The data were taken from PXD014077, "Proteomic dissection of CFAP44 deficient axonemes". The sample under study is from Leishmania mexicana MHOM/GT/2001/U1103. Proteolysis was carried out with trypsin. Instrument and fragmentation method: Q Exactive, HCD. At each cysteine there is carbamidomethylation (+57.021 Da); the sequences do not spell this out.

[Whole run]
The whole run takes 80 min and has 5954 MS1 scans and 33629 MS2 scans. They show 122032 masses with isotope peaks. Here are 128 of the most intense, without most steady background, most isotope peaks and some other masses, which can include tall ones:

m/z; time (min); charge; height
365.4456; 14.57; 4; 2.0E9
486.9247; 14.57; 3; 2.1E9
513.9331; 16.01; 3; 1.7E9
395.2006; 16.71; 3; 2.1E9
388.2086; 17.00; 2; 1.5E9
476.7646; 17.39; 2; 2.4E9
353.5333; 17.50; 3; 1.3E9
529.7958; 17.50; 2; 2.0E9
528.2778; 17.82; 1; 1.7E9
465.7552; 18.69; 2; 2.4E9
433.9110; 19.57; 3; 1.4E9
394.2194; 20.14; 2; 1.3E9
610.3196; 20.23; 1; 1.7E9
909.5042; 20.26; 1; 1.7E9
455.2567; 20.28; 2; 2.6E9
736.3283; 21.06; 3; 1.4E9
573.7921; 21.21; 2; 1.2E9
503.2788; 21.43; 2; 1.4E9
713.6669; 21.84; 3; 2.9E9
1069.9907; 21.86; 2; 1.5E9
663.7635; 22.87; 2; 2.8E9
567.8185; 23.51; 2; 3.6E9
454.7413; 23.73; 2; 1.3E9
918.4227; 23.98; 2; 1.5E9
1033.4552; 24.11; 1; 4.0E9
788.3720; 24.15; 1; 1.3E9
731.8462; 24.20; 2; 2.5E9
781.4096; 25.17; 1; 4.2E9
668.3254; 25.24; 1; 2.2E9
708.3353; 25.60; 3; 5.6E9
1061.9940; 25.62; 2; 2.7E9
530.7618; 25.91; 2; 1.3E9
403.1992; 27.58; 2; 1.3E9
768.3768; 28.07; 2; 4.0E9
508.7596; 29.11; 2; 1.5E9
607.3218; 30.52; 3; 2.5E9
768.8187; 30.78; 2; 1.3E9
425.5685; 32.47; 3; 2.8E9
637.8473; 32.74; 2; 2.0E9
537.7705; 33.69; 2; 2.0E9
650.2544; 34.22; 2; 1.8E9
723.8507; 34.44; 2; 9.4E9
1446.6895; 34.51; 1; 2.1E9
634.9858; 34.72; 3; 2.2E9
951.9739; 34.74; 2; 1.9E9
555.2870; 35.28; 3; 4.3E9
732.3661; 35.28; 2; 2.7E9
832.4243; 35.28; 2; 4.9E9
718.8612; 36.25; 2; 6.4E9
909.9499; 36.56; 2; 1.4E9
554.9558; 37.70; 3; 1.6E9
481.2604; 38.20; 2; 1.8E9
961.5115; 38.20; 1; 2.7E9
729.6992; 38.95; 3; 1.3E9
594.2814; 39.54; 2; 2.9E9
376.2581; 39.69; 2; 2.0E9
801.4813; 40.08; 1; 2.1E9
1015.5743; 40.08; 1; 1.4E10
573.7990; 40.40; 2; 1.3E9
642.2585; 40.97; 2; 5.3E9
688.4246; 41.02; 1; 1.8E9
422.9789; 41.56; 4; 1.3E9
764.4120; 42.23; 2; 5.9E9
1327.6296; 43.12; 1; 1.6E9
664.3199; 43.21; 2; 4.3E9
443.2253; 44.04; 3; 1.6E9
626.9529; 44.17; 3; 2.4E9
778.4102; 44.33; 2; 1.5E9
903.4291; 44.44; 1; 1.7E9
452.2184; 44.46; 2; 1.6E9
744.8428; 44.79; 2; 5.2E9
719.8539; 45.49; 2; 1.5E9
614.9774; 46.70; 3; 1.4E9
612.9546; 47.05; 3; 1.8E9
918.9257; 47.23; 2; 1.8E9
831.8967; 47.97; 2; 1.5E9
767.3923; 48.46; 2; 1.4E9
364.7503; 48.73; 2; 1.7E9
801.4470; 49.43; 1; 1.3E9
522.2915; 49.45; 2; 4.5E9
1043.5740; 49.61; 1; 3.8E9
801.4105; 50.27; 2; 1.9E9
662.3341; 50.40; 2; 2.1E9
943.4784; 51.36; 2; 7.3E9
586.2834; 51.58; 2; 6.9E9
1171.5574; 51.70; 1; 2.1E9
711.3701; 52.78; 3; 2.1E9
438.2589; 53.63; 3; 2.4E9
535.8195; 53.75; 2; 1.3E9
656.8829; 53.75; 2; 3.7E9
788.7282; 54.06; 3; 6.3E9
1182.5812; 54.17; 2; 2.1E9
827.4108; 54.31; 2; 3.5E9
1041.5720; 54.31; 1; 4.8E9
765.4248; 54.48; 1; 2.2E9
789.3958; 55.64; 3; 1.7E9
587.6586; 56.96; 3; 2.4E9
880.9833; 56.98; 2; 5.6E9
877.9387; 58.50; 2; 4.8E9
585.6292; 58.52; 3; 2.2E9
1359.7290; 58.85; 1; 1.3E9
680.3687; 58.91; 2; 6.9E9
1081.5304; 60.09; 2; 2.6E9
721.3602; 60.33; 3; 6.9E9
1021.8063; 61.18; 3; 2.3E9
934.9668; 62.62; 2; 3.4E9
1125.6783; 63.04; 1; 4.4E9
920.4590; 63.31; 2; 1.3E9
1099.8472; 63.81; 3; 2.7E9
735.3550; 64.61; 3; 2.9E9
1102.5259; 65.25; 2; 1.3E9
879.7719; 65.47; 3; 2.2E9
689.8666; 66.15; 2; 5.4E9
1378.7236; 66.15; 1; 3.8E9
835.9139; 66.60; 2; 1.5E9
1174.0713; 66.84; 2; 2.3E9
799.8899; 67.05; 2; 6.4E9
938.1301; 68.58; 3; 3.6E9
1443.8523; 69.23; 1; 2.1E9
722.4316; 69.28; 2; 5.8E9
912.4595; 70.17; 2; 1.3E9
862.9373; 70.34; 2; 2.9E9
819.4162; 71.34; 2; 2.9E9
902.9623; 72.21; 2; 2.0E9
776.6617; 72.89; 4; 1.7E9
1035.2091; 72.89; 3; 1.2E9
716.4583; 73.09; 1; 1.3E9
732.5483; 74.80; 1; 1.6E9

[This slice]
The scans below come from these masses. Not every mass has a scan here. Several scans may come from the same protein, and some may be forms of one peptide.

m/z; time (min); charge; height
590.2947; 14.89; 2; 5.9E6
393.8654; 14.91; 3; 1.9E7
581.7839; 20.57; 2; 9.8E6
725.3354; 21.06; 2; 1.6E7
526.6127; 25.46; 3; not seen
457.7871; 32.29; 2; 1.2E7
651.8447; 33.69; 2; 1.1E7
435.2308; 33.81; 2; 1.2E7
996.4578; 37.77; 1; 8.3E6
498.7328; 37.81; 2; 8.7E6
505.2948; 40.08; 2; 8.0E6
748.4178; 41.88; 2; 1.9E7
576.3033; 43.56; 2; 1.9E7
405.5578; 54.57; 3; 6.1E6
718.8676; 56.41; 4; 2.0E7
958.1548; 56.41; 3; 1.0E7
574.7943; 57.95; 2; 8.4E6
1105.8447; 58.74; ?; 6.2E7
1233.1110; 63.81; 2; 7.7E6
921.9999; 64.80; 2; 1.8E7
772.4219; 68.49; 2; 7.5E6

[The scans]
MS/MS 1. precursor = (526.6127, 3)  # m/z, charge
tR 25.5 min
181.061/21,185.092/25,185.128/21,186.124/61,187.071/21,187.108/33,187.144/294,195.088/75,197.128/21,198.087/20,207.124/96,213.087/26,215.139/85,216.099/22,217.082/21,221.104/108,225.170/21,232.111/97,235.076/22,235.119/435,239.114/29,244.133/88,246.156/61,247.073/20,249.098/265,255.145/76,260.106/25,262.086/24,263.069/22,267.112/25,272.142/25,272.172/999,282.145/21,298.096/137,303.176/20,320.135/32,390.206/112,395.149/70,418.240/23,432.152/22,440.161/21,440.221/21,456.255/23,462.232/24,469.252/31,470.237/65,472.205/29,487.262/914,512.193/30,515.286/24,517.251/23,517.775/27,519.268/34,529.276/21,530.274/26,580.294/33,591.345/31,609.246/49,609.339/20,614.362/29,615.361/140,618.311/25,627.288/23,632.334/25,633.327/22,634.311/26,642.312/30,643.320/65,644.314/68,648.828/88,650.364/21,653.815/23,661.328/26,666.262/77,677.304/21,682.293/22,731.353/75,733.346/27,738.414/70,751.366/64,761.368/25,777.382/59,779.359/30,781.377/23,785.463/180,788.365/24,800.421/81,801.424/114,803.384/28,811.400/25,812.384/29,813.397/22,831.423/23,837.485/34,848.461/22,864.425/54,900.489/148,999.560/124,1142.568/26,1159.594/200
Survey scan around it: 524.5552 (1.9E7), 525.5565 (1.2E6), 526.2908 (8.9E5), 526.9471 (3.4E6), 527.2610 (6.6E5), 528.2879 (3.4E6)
Peptide: AIPHCVDGLKPSQR (confidence 99%)
Source protein: DNA topoisomerase 2 (LMXM_15_1290, E9AQC1)
Matched peaks: 185.128 (b2); 244.133 (y4^2); 303.176 (y2); 390.206 (y3); 395.149 (internal PHC); 432.152 (internal CVDG); 469.252 (y4-H2O); 470.237 (y4-NH3); 487.262 (y4); 512.193 (internal HCVD); 580.294 (y10^2); 609.246 (internal PHCVD); 615.361 (y5); 648.828 (y11^2); 666.262 (internal PHCVDG); 785.463 (y7); 900.489 (y8); 999.560 (y9); 1142.568 (y10-NH3); 1159.594 (y10)

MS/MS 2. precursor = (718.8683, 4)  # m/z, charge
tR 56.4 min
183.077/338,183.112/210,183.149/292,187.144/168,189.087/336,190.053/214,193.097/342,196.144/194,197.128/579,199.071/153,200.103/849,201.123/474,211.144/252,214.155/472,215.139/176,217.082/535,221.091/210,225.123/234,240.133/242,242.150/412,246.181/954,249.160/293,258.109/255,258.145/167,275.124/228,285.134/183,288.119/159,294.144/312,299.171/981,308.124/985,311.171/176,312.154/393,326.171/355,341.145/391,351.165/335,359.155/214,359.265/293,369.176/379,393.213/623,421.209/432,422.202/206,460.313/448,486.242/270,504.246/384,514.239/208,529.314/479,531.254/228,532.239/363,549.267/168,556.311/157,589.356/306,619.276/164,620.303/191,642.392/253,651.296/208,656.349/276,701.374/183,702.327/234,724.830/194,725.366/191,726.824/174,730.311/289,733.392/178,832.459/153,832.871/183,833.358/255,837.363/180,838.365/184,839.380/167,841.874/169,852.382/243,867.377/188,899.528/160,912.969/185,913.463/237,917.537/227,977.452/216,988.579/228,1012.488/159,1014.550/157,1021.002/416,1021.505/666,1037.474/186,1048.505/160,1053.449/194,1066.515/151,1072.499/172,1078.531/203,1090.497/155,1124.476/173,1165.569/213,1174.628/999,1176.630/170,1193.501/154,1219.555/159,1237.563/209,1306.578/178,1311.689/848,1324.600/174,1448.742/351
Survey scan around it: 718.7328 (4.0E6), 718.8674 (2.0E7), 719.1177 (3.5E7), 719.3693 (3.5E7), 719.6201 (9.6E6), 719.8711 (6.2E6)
Peptide: VAQLSGYISEASAFHHGEASLQETIVK (confidence 99%)
Source protein: DNA topoisomerase 2 (LMXM_15_1290, E9AQC1)
Matched peaks: 240.133 (internal LSG-H2O); 246.181 (y2); 258.109 (internal GEA); 258.145 (internal LSG); 288.119 (internal SEA); 299.171 (b3); 308.124 (internal SGY); 341.145 (internal QET-H2O); 359.155 (internal QET); 359.265 (y3); 421.209 (internal LSGY); 460.313 (y4); 556.311 (b6); 589.356 (y5); 656.349 (y12^2); 832.459 (b8); 899.528 (y8-H2O); 912.969 (y17^2); 917.537 (y8); 988.579 (y9); 1012.488 (y19-NH3^2); 1021.002 (y19^2); 1021.505 (y19^2+i); 1078.531 (b21^2); 1174.628 (y11); 1311.689 (y12); 1448.742 (y13)

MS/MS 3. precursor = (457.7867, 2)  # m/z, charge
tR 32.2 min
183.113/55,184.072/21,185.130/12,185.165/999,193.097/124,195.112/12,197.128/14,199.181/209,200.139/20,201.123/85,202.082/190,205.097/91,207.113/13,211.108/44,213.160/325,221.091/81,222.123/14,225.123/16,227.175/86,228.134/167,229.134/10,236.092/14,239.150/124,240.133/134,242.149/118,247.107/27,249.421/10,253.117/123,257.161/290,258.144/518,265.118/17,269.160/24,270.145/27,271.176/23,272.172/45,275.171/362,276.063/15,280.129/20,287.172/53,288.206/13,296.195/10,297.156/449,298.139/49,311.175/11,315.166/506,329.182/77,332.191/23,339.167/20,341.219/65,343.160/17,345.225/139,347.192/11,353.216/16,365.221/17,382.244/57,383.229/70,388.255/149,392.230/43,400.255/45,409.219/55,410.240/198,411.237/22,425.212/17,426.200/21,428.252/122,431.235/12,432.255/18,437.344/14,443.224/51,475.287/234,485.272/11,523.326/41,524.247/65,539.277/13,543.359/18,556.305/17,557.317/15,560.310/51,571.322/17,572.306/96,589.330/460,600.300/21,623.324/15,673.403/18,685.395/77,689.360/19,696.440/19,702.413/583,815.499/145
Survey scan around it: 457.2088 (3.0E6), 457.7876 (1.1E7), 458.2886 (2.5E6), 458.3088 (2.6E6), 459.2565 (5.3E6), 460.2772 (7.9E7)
Peptide: VLINSIQK (confidence 99%)
Source protein: DNA topoisomerase 2 (LMXM_15_1290, E9AQC1)
Matched peaks: 183.113 (internal SI-H2O); 184.072 (internal NS-H2O); 185.165 (a2); 199.181 (internal LI-CO); 200.139 (internal IN-CO); 201.123 (internal SI); 202.082 (internal NS); 213.160 (b2); 227.175 (internal LI); 228.134 (internal IN); 242.149 (internal IQ); 257.161 (y2-H2O); 258.144 (y2-NH3); 275.171 (y2); 297.156 (internal INS-H2O); 315.166 (internal INS); 329.182 (internal SIQ); 341.219 (internal LIN); 388.255 (y3); 428.252 (internal LINS); 443.224 (internal NSIQ); 475.287 (y4); 571.322 (y5-H2O); 572.306 (y5-NH3); 589.330 (y5); 702.413 (y6); 815.499 (y7)

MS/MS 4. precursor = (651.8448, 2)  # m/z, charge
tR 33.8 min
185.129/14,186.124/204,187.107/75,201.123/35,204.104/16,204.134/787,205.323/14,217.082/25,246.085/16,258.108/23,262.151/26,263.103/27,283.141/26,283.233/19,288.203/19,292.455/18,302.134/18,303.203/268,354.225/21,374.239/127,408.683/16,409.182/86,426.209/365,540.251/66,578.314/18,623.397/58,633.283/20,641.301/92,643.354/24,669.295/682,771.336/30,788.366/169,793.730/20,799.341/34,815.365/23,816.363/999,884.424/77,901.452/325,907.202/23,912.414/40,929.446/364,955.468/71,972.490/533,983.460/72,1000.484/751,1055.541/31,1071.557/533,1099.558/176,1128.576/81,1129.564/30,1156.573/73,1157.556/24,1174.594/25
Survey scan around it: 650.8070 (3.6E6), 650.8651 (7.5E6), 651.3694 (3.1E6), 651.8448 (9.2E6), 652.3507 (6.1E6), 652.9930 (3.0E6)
Peptide: RGPDNEFIAVGK (confidence 99%)
Source protein: DNA topoisomerase 2 (LMXM_15_1290, E9AQC1)
Matched peaks: 185.129 (internal IA); 186.124 (y2-H2O); 187.107 (y2-NH3); 204.134 (y2); 303.203 (y3); 374.239 (y4); 408.683 (b7^2); 409.182 (b4-NH3); 426.209 (b4); 540.251 (b5); 641.301 (a6); 669.295 (b6); 788.366 (a7); 799.341 (b7-NH3); 816.363 (b7); 901.452 (a8); 912.414 (b8-NH3); 929.446 (b8); 972.490 (a9); 983.460 (b9-NH3); 1000.484 (b9); 1071.557 (a10); 1099.558 (b10); 1128.576 (y11-H2O); 1156.573 (b11)

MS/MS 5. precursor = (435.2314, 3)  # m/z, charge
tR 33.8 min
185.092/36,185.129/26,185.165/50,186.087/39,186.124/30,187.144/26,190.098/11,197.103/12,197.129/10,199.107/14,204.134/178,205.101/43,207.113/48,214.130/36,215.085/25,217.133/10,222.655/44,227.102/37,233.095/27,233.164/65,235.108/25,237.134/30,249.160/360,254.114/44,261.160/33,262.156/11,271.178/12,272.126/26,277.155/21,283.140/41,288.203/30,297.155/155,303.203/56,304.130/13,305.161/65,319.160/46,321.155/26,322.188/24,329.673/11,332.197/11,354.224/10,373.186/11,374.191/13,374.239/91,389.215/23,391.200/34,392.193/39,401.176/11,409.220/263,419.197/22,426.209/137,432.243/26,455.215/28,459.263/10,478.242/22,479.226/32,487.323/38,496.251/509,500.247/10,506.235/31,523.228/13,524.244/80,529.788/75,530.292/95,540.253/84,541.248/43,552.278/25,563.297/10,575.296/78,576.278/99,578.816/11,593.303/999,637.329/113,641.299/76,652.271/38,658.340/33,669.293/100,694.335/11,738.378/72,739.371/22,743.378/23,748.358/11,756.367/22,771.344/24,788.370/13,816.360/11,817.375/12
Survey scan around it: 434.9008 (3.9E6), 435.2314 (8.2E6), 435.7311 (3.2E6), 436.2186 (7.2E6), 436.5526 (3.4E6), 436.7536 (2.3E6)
Peptide: RGPDNEFIAVGK as its M+1 isotope (confidence 90%)
Source protein: DNA topoisomerase 2 (LMXM_15_1290, E9AQC1)
Matched peaks: 186.124 (y2-H2O); 197.103 (b2-NH3); 204.134 (y2); 214.130 (b2); 303.203 (y3); 374.239 (y4); 426.209 (b4); 487.323 (y5); 523.228 (b5-NH3); 540.253 (b5); 641.299 (a6); 652.271 (b6-NH3); 669.293 (b6); 788.370 (a7); 816.360 (b7)

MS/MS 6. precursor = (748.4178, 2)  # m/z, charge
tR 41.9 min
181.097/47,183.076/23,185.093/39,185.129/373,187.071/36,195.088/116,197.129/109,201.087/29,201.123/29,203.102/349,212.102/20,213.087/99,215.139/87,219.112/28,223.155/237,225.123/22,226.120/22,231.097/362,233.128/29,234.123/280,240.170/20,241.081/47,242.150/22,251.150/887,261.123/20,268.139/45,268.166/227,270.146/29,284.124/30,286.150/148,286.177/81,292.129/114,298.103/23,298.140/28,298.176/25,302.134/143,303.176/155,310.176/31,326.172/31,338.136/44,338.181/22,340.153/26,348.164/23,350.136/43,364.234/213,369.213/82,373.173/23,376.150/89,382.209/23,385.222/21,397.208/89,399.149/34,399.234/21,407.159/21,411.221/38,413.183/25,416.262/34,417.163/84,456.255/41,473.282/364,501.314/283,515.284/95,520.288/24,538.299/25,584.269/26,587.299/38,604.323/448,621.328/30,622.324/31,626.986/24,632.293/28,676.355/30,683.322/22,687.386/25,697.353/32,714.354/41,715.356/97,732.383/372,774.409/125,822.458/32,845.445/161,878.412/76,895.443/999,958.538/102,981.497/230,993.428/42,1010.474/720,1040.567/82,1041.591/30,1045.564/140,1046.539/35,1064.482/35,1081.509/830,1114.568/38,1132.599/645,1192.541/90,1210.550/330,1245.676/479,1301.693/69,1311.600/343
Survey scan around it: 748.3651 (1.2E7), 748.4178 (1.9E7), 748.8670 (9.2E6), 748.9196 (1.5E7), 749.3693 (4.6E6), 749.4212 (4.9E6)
Peptide: LHISSLASADVVQR (confidence 99%)
Source protein: DNA topoisomerase 2 (LMXM_15_1290, E9AQC1)
Matched peaks: 223.155 (a2); 251.150 (b2); 286.150 (y2-NH3); 303.176 (y2); 338.181 (internal HIS); 364.234 (b3); 373.173 (internal SADV); 385.222 (y3-NH3); 501.314 (y4); 520.288 (b5-H2O); 538.299 (b5); 687.386 (y6); 774.409 (y7); 845.445 (y8); 958.538 (y9); 1045.564 (y10); 1114.568 (y11-H2O); 1132.599 (y11); 1245.676 (y12)
Likely interfering peptide: ALTEADYQMGLQR, charge 2, m/z 748.37; its peaks: 185.129 (b2); 286.177 (b3); 416.262 (y3); 473.282 (y4); 604.323 (y5); 732.383 (y6); 895.443 (y7); 1010.474 (y8); 1081.509 (y9); 1210.550 (y10); 1311.600 (y11)

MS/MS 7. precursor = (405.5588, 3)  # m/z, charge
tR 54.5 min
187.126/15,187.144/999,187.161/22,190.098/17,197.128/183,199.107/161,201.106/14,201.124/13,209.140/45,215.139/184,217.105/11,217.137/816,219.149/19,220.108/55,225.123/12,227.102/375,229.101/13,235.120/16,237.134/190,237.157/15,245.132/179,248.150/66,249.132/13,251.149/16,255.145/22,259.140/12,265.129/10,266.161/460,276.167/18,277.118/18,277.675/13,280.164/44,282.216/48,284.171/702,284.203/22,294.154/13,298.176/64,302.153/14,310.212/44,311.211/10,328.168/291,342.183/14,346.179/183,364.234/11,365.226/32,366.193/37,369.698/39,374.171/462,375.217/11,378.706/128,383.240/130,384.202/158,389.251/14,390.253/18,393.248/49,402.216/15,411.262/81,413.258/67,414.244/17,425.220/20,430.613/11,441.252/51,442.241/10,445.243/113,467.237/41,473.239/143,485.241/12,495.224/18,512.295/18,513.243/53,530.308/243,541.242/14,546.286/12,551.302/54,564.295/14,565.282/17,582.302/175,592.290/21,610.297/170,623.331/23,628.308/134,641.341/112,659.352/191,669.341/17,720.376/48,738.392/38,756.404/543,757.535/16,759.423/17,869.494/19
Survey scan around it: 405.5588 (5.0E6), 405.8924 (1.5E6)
Peptide: MLTIPEFVHK (confidence 99%)
Source protein: DNA topoisomerase 2 (LMXM_15_1290, E9AQC1)
Matched peaks: 187.144 (internal LT-CO); 197.128 (internal LT-H2O); 199.107 (internal PE-CO); 209.140 (internal VH-CO); 215.139 (internal LT); 217.137 (a2); 227.102 (internal PE); 237.134 (internal VH); 245.132 (b2); 266.161 (y2-H2O); 277.118 (internal EF); 284.171 (y2); 328.168 (b3-H2O); 346.179 (b3); 365.226 (y3-H2O); 369.698 (y6-H2O^2); 374.171 (internal PEF); 378.706 (y6^2); 383.240 (y3); 384.202 (internal FVH); 441.252 (b4-H2O); 473.239 (internal PEFV); 512.295 (y4-H2O); 513.243 (internal EFVH); 530.308 (y4); 610.297 (internal PEFVH); 641.341 (y5-H2O); 659.352 (y5); 738.392 (y6-H2O); 756.404 (y6); 869.494 (y7)

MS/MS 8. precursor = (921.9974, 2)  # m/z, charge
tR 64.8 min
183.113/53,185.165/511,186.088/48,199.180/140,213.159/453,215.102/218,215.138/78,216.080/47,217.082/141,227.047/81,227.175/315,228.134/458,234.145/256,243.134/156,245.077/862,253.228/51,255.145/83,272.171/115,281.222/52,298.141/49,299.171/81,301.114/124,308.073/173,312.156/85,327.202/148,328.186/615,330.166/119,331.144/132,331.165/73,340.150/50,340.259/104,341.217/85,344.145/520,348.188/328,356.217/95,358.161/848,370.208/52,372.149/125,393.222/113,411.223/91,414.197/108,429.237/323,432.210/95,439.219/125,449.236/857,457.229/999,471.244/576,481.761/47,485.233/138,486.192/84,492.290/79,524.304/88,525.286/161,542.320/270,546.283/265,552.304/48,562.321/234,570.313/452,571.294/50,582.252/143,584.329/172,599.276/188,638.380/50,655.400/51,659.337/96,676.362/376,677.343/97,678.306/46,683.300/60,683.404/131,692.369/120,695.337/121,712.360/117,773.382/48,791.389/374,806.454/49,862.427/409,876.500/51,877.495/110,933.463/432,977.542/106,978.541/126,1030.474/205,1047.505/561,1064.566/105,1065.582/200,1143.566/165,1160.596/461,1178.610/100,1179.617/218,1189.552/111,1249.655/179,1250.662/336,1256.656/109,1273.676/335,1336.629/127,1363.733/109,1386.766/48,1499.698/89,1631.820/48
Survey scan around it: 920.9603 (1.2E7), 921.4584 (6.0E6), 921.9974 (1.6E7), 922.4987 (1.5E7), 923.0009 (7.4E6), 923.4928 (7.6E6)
Peptide: IVDEILLNAADNITNSK (confidence 99%)
Source protein: DNA topoisomerase 2 (LMXM_15_1290, E9AQC1)
Matched peaks: 185.165 (a2); 186.088 (internal NA); 199.180 (internal IL-CO); 213.159 (b2); 215.102 (internal VD); 215.138 (internal IT); 217.082 (internal DE-CO); 227.175 (internal IL); 228.134 (internal LN); 234.145 (y2); 243.134 (internal EI); 245.077 (internal DE); 299.171 (internal LNA); 301.114 (internal ADN); 328.186 (b3); 331.165 (y3-NH3); 340.150 (internal DEI-H2O); 340.259 (internal ILL); 341.217 (internal LLN); 344.145 (internal VDE); 348.188 (y3); 356.217 (internal EIL); 358.161 (internal DEI); 370.208 (internal LNAA); 372.149 (internal NAAD); 414.197 (internal ADNI); 429.237 (a4); 432.210 (y4-NH3); 439.219 (b4-H2O); 449.236 (y4); 457.229 (b4); 471.244 (internal DEIL); 542.320 (a5); 552.304 (b5-H2O); 562.321 (y5); 570.313 (b5); 655.400 (a6); 659.337 (y6-NH3); 676.362 (y6); 683.404 (b6); 773.382 (y7-H2O); 791.389 (y7); 862.427 (y8); 933.463 (y9); 1030.474 (y10-NH3); 1047.505 (y10); 1143.566 (y11-NH3); 1160.596 (y11); 1256.656 (y12-NH3); 1273.676 (y12); 1386.766 (y13)

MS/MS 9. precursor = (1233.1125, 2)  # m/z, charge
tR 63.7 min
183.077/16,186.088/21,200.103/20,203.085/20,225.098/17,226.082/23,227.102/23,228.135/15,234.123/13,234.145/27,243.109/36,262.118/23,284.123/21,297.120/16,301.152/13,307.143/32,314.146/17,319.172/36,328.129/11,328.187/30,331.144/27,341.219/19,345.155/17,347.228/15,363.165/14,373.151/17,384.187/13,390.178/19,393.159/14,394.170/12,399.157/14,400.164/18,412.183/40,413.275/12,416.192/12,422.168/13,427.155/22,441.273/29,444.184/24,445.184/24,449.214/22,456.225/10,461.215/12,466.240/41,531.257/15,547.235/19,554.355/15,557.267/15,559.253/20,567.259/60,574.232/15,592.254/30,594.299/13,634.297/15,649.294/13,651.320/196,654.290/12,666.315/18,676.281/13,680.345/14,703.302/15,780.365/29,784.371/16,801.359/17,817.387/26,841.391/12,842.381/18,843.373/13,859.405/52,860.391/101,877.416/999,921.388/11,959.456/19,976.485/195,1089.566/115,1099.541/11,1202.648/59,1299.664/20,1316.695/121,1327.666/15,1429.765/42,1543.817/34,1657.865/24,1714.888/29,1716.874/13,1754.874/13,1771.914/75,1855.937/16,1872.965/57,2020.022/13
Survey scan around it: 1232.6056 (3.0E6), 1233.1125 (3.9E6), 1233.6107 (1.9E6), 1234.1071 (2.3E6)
Peptide: MAQNFTGGNNINLLVPEGQFGSR as its M+1 isotope (confidence 99%)
Source protein: DNA topoisomerase 2 (LMXM_15_1290, E9AQC1)
Matched peaks: 186.088 (internal GQ); 200.103 (internal AQ); 203.085 (b2); 227.102 (internal PE); 228.135 (internal NI); 234.123 (internal NF-CO); 243.109 (internal QN); 262.118 (internal NF); 284.123 (internal PEG); 314.146 (internal AQN); 319.172 (y3); 331.144 (b3); 341.219 (internal INL); 345.155 (internal NFT-H2O); 363.165 (internal NFT); 390.178 (internal QNF); 412.183 (internal PEGQ); 445.184 (b4); 449.214 (y4-NH3); 461.215 (internal AQNF); 466.240 (y4); 559.253 (internal PEGQF); 592.254 (b5); 594.299 (y5); 634.297 (y6-NH3); 651.320 (y6); 676.281 (b6-NH3); 780.365 (y7); 859.405 (y8-H2O); 860.391 (y8-NH3); 877.416 (y8); 921.388 (b9); 959.456 (y9-NH3); 976.485 (y9); 1089.566 (y10); 1202.648 (y11); 1299.664 (y12-NH3); 1316.695 (y12); 1543.817 (y14); 1657.865 (y15); 1714.888 (y16); 1754.874 (y17-NH3); 1771.914 (y17); 1855.937 (y18-NH3); 1872.965 (y18); 2020.022 (y19)

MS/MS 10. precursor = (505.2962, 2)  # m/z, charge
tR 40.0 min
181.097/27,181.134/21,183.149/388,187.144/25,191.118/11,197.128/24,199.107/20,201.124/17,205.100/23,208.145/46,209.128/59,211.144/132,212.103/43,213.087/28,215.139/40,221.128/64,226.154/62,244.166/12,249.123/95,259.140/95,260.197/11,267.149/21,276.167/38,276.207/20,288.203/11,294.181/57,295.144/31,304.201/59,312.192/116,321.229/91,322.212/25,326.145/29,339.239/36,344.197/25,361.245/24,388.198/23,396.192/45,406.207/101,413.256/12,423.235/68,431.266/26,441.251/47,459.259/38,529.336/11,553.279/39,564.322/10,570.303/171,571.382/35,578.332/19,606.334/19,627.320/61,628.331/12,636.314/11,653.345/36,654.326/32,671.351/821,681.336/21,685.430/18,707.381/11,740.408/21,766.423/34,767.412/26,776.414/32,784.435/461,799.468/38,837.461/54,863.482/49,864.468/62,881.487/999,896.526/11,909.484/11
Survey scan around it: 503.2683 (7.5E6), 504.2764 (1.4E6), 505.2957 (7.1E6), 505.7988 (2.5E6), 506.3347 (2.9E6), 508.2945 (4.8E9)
Peptide: KPITFFTR (confidence 99%)
Source protein: DNA topoisomerase 2 (LMXM_15_1290, E9AQC1)
Matched peaks: 183.149 (internal PI-CO); 187.144 (internal IT-CO); 197.128 (internal IT-H2O); 208.145 (b2-H2O); 209.128 (b2-NH3); 211.144 (internal PI); 215.139 (internal IT); 221.128 (internal TF-CO); 226.154 (b2); 249.123 (internal TF); 259.140 (y2-NH3); 267.149 (internal FF-CO); 276.167 (y2); 294.181 (b5^2); 295.144 (internal FF); 312.192 (internal PIT); 321.229 (b3-H2O); 322.212 (b3-NH3); 339.239 (b3); 396.192 (internal TFF); 406.207 (y3-NH3); 423.235 (y3); 441.251 (y7^2); 459.259 (internal PITF); 553.279 (y4-NH3); 570.303 (y4); 653.345 (y5-H2O); 654.326 (y5-NH3); 671.351 (y5); 707.381 (internal PITFFT); 766.423 (y6-H2O); 767.412 (y6-NH3); 784.435 (y6); 863.482 (y7-H2O); 864.468 (y7-NH3); 881.487 (y7)

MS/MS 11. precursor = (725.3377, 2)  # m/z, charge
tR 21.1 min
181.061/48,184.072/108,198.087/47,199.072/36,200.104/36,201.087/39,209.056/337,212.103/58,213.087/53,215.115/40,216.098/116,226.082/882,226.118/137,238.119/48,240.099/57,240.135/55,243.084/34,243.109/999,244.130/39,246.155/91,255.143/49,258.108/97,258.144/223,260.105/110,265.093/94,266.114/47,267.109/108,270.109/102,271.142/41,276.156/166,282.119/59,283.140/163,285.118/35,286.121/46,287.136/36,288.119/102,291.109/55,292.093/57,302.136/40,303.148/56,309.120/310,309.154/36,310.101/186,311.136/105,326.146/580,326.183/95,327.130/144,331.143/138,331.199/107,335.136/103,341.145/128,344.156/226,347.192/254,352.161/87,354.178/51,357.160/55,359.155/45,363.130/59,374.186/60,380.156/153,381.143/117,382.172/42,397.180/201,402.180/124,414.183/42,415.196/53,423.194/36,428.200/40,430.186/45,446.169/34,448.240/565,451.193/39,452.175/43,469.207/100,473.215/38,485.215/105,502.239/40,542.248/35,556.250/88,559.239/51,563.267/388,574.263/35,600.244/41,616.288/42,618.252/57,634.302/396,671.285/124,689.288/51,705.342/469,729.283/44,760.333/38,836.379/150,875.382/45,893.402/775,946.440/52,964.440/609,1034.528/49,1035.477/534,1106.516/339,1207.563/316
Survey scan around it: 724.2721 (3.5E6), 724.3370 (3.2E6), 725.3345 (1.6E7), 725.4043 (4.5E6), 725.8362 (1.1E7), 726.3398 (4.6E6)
Peptide: NQTAAAGMAADTAEK (confidence 99%)
Source protein: Uncharacterized protein (LMXM_05_0490, E9AKF5)
Matched peaks: 200.104 (internal AAG); 201.087 (internal AE); 215.115 (a2); 226.082 (b2-NH3); 226.118 (internal TAA-H2O); 243.109 (b2); 244.130 (internal TAA); 258.108 (internal AAD); 258.144 (y2-H2O); 260.105 (internal AGM); 270.109 (internal ADT-H2O); 271.142 (internal AAAG); 276.156 (y2); 288.119 (internal ADT); 302.136 (internal TAE); 326.146 (b3-H2O); 327.130 (b3-NH3); 331.143 (internal AAGM); 344.156 (b3); 347.192 (y3); 359.155 (internal AADT); 397.180 (b4-H2O); 415.196 (b4); 448.240 (y4); 469.207 (b5-NH3); 563.267 (y5); 616.288 (y6-H2O); 634.302 (y6); 705.342 (y7); 836.379 (y8); 893.402 (y9); 964.440 (y10); 1035.477 (y11); 1106.516 (y12); 1207.563 (y13)

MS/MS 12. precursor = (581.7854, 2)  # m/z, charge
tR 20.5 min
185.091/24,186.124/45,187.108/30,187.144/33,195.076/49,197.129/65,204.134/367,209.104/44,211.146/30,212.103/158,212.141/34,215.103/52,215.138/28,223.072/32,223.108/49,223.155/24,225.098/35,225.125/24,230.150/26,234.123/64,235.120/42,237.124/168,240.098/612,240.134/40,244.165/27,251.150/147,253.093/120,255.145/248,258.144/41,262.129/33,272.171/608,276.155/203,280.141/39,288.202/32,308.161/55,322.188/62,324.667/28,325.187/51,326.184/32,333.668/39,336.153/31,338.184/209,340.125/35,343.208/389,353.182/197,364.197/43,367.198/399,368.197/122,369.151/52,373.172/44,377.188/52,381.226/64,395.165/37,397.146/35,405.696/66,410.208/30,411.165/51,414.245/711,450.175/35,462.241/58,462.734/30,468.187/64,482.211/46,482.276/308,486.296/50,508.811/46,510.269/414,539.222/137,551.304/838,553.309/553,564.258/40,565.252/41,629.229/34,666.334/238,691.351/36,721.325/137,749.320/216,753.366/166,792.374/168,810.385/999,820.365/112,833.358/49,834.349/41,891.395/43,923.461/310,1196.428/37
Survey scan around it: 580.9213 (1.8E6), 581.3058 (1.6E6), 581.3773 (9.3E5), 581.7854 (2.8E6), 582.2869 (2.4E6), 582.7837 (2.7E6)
Peptide: [Gln->pyro-Glu]-QQLGSDHAAPR (confidence 99%)
Source protein: DNA topoisomerase 2 (LMXM_15_1290, E9AQC1)
Matched peaks: 209.104 (internal HA); 212.103 (a2); 223.072 (b2-NH3); 225.098 (internal DH-CO); 240.098 (b2); 240.134 (internal AAP); 253.093 (internal DH); 255.145 (y2-NH3); 258.144 (internal LGS); 272.171 (y2); 276.155 (y5^2); 280.141 (internal HAA); 324.667 (y6-H2O^2); 325.187 (a3); 326.184 (y3-NH3); 333.668 (y6^2); 336.153 (b3-NH3); 340.125 (internal SDH); 343.208 (y3); 353.182 (b3); 373.172 (internal LGSD); 377.188 (y7^2); 395.165 (internal DHAA); 397.146 (internal GSDH); 405.696 (y8^2); 410.208 (b4); 411.165 (internal SDHA); 414.245 (y4); 462.241 (y9^2); 551.304 (y5); 666.334 (y6); 721.325 (a7); 749.320 (b7); 753.366 (y7); 792.374 (y8-H2O); 810.385 (y8); 820.365 (b8); 891.395 (b9); 923.461 (y9)

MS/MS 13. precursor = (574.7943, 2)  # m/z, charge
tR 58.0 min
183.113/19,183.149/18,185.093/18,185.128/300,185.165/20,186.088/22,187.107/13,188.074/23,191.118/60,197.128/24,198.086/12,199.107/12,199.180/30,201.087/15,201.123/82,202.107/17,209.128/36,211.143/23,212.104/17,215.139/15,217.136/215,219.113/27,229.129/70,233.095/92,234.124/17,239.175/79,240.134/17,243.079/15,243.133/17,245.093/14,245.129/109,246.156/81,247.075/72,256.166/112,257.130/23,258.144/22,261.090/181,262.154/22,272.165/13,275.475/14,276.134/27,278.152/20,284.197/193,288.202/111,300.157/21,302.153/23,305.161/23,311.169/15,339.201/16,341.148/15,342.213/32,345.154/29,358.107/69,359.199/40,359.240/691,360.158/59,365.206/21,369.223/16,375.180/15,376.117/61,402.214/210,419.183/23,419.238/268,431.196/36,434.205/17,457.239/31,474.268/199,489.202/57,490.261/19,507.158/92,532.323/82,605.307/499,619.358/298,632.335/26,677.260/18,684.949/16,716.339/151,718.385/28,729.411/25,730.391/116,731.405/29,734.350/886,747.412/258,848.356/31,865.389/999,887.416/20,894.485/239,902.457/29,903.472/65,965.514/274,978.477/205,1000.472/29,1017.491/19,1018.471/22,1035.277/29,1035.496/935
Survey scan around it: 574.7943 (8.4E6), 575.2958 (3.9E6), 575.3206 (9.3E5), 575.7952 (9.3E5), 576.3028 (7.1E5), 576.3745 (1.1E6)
Peptide: IGLMEMDLAR (confidence 99%)
Source protein: DNA topoisomerase 2 (LMXM_15_1290, E9AQC1)
Matched peaks: 185.128 (internal LA); 229.129 (y2-NH3); 233.095 (internal ME-CO); 243.079 (internal ME-H2O); 246.156 (y2); 247.075 (internal MD); 261.090 (internal ME); 284.197 (b3); 300.157 (internal DLA); 302.153 (internal GLM); 342.213 (y3-NH3); 358.107 (internal EMD-H2O); 359.240 (y3); 360.158 (internal MDL); 376.117 (internal EMD); 431.196 (internal GLME); 457.239 (y4-NH3); 474.268 (y4); 489.202 (internal EMDL); 507.158 (internal MEMD); 605.307 (y5); 716.339 (y6-H2O); 734.350 (y6); 848.356 (y7-NH3); 865.389 (y7); 978.477 (y8); 1017.491 (y9-H2O); 1018.471 (y9-NH3); 1035.496 (y9)

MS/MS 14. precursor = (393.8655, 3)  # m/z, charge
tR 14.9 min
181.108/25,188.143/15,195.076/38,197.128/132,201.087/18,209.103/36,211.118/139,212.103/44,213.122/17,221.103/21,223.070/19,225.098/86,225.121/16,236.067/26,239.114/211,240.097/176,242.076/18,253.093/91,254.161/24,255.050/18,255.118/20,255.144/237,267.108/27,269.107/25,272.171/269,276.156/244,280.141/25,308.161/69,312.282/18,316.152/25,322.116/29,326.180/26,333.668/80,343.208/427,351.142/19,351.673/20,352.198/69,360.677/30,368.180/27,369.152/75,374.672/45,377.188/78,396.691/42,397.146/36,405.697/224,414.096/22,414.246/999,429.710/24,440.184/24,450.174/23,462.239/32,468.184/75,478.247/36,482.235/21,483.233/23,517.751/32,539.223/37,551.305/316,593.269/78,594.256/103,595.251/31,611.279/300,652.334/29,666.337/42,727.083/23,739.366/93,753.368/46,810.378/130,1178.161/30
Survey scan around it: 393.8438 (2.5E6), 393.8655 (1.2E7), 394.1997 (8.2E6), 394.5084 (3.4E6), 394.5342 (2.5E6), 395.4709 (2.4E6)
Against scan 12, this peptide measures about 17.02 Da heavier. The peaks in common include scan 12's y5^2, y6, y6^2, y7, y7^2, y8, y8^2 and y9^2.
Peptide: QQLGSDHAAPR (confidence 99%)
Source protein: DNA topoisomerase 2 (LMXM_15_1290, E9AQC1)
Matched peaks: 181.108 (internal HA-CO); 209.103 (internal HA); 225.098 (internal DH-CO); 239.114 (b2-H2O); 240.097 (b2-NH3); 253.093 (internal DH); 254.161 (y2-H2O); 255.144 (y2-NH3); 272.171 (y2); 276.156 (y5^2); 280.141 (internal HAA); 326.180 (y3-NH3); 333.668 (y6^2); 343.208 (y3); 352.198 (b3-H2O); 368.180 (y7-H2O^2); 374.672 (b7-H2O^2); 377.188 (y7^2); 396.691 (y8-H2O^2); 397.146 (internal GSDH); 405.697 (y8^2); 414.246 (y4); 462.239 (y9^2); 517.751 (y10-NH3^2); 551.305 (y5); 611.279 (b6-H2O); 666.337 (y6); 753.368 (y7); 810.378 (y8)

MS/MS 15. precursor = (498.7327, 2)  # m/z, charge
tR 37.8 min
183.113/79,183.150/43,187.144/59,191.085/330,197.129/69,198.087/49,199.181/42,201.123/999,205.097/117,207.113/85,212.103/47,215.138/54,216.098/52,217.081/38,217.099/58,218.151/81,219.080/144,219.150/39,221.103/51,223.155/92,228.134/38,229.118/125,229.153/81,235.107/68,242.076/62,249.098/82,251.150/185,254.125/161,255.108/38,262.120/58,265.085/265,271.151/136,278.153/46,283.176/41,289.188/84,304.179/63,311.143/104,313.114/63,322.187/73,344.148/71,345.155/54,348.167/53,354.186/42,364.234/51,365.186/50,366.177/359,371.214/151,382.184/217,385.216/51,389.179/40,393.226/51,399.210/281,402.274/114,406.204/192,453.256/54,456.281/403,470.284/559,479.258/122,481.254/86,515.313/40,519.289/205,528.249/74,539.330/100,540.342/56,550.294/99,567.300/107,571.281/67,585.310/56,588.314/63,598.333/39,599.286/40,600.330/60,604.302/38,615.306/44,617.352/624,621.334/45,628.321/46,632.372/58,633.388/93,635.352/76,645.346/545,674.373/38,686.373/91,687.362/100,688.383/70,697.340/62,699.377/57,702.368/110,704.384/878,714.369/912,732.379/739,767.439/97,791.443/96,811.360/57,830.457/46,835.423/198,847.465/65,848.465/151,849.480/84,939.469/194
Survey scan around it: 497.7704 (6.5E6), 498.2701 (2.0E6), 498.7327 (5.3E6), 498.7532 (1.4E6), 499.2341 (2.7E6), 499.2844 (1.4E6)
Peptide: NRGAVFSMD (confidence 99%)
Source protein: Uncharacterized protein (LMXM_05_0780, E9AKI4)
Matched peaks: 228.134 (internal GAV); 254.125 (b2-NH3); 265.085 (y2); 271.151 (b2); 311.143 (b3-NH3); 371.214 (a4); 382.184 (b4-NH3); 399.210 (b4); 481.254 (b5-NH3); 617.352 (a6); 628.321 (b6-NH3); 645.346 (b6); 704.384 (a7); 714.369 (b7-H2O); 732.379 (b7)

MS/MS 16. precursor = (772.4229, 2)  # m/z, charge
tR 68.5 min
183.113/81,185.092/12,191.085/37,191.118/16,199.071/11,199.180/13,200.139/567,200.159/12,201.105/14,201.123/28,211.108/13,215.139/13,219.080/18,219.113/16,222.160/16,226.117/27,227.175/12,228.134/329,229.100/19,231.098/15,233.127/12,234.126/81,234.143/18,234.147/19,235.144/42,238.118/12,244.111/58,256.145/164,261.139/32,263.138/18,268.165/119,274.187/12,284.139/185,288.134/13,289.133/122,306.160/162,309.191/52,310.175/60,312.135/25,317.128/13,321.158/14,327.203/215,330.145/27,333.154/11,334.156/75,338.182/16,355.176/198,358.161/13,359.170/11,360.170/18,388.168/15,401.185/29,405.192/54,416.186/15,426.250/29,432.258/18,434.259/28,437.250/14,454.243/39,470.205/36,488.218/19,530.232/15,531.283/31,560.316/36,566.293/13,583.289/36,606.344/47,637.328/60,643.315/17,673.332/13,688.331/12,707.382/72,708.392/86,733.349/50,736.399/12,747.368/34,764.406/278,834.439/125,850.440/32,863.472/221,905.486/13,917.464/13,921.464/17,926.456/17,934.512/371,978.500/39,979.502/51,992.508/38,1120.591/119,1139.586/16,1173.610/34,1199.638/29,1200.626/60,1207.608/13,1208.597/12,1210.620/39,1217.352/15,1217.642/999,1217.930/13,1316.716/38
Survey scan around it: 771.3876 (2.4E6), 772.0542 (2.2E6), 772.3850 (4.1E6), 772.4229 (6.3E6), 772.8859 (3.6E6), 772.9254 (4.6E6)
Peptide: NLVPWAVGFQGTVR (confidence 99%)
Source protein: DNA topoisomerase 2 (LMXM_15_1290, E9AQC1)
Matched peaks: 183.113 (internal TV-H2O); 200.139 (a2); 201.123 (internal TV); 211.108 (b2-NH3); 228.134 (b2); 256.145 (internal PW-CO); 274.187 (y2); 284.139 (internal PW); 309.191 (b3-H2O); 310.175 (b3-NH3); 327.203 (b3); 333.154 (internal GFQ); 355.176 (internal PWA); 432.258 (y4); 454.243 (internal VPWA); 560.316 (y5); 707.382 (y6); 764.406 (y7); 863.472 (y8); 934.512 (y9); 1120.591 (y10); 1199.638 (y11-H2O); 1200.626 (y11-NH3); 1217.642 (y11); 1316.716 (y12)

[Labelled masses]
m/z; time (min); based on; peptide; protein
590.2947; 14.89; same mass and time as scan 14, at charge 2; QQLGSDHAAPR; DNA topoisomerase 2 (E9AQC1)
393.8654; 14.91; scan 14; QQLGSDHAAPR; DNA topoisomerase 2 (E9AQC1)
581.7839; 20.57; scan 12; [Gln->pyro-Glu]-QQLGSDHAAPR; DNA topoisomerase 2 (E9AQC1)
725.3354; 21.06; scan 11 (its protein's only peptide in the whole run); NQTAAAGMAADTAEK; Uncharacterized protein (E9AKF5) (rests on one peptide)
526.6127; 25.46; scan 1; AIPHCVDGLKPSQR; DNA topoisomerase 2 (E9AQC1)
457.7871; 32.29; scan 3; VLINSIQK; DNA topoisomerase 2 (E9AQC1)
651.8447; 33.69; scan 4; RGPDNEFIAVGK; DNA topoisomerase 2 (E9AQC1)
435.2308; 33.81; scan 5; RGPDNEFIAVGK as its M+1 isotope; DNA topoisomerase 2 (E9AQC1)
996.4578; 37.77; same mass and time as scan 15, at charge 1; NRGAVFSMD; Uncharacterized protein (E9AKI4)
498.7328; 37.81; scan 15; NRGAVFSMD; Uncharacterized protein (E9AKI4)
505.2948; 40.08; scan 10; KPITFFTR; DNA topoisomerase 2 (E9AQC1)
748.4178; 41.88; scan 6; LHISSLASADVVQR; DNA topoisomerase 2 (E9AQC1)
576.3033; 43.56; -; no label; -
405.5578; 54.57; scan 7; MLTIPEFVHK; DNA topoisomerase 2 (E9AQC1)
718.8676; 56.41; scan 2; VAQLSGYISEASAFHHGEASLQETIVK; DNA topoisomerase 2 (E9AQC1)
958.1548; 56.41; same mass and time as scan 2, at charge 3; VAQLSGYISEASAFHHGEASLQETIVK; DNA topoisomerase 2 (E9AQC1)
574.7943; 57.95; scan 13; IGLMEMDLAR; DNA topoisomerase 2 (E9AQC1)
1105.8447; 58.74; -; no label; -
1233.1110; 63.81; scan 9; MAQNFTGGNNINLLVPEGQFGSR as its M+1 isotope; DNA topoisomerase 2 (E9AQC1)
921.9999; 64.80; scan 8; IVDEILLNAADNITNSK; DNA topoisomerase 2 (E9AQC1)
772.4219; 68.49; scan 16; NLVPWAVGFQGTVR; DNA topoisomerase 2 (E9AQC1)

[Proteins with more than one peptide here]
- Scans 1, 2, 3, 4, 5, 6, 7, 8, 9, 10, 12, 13, 14 and 16: 12 peptides of DNA topoisomerase 2 (LMXM_15_1290, E9AQC1). These scans cover residues 58-74, 662-671, 684-697, 714-774, 861-886, 911-924, 1004-1013, 1061-1068 and 1114-1121 of its 1236 residues.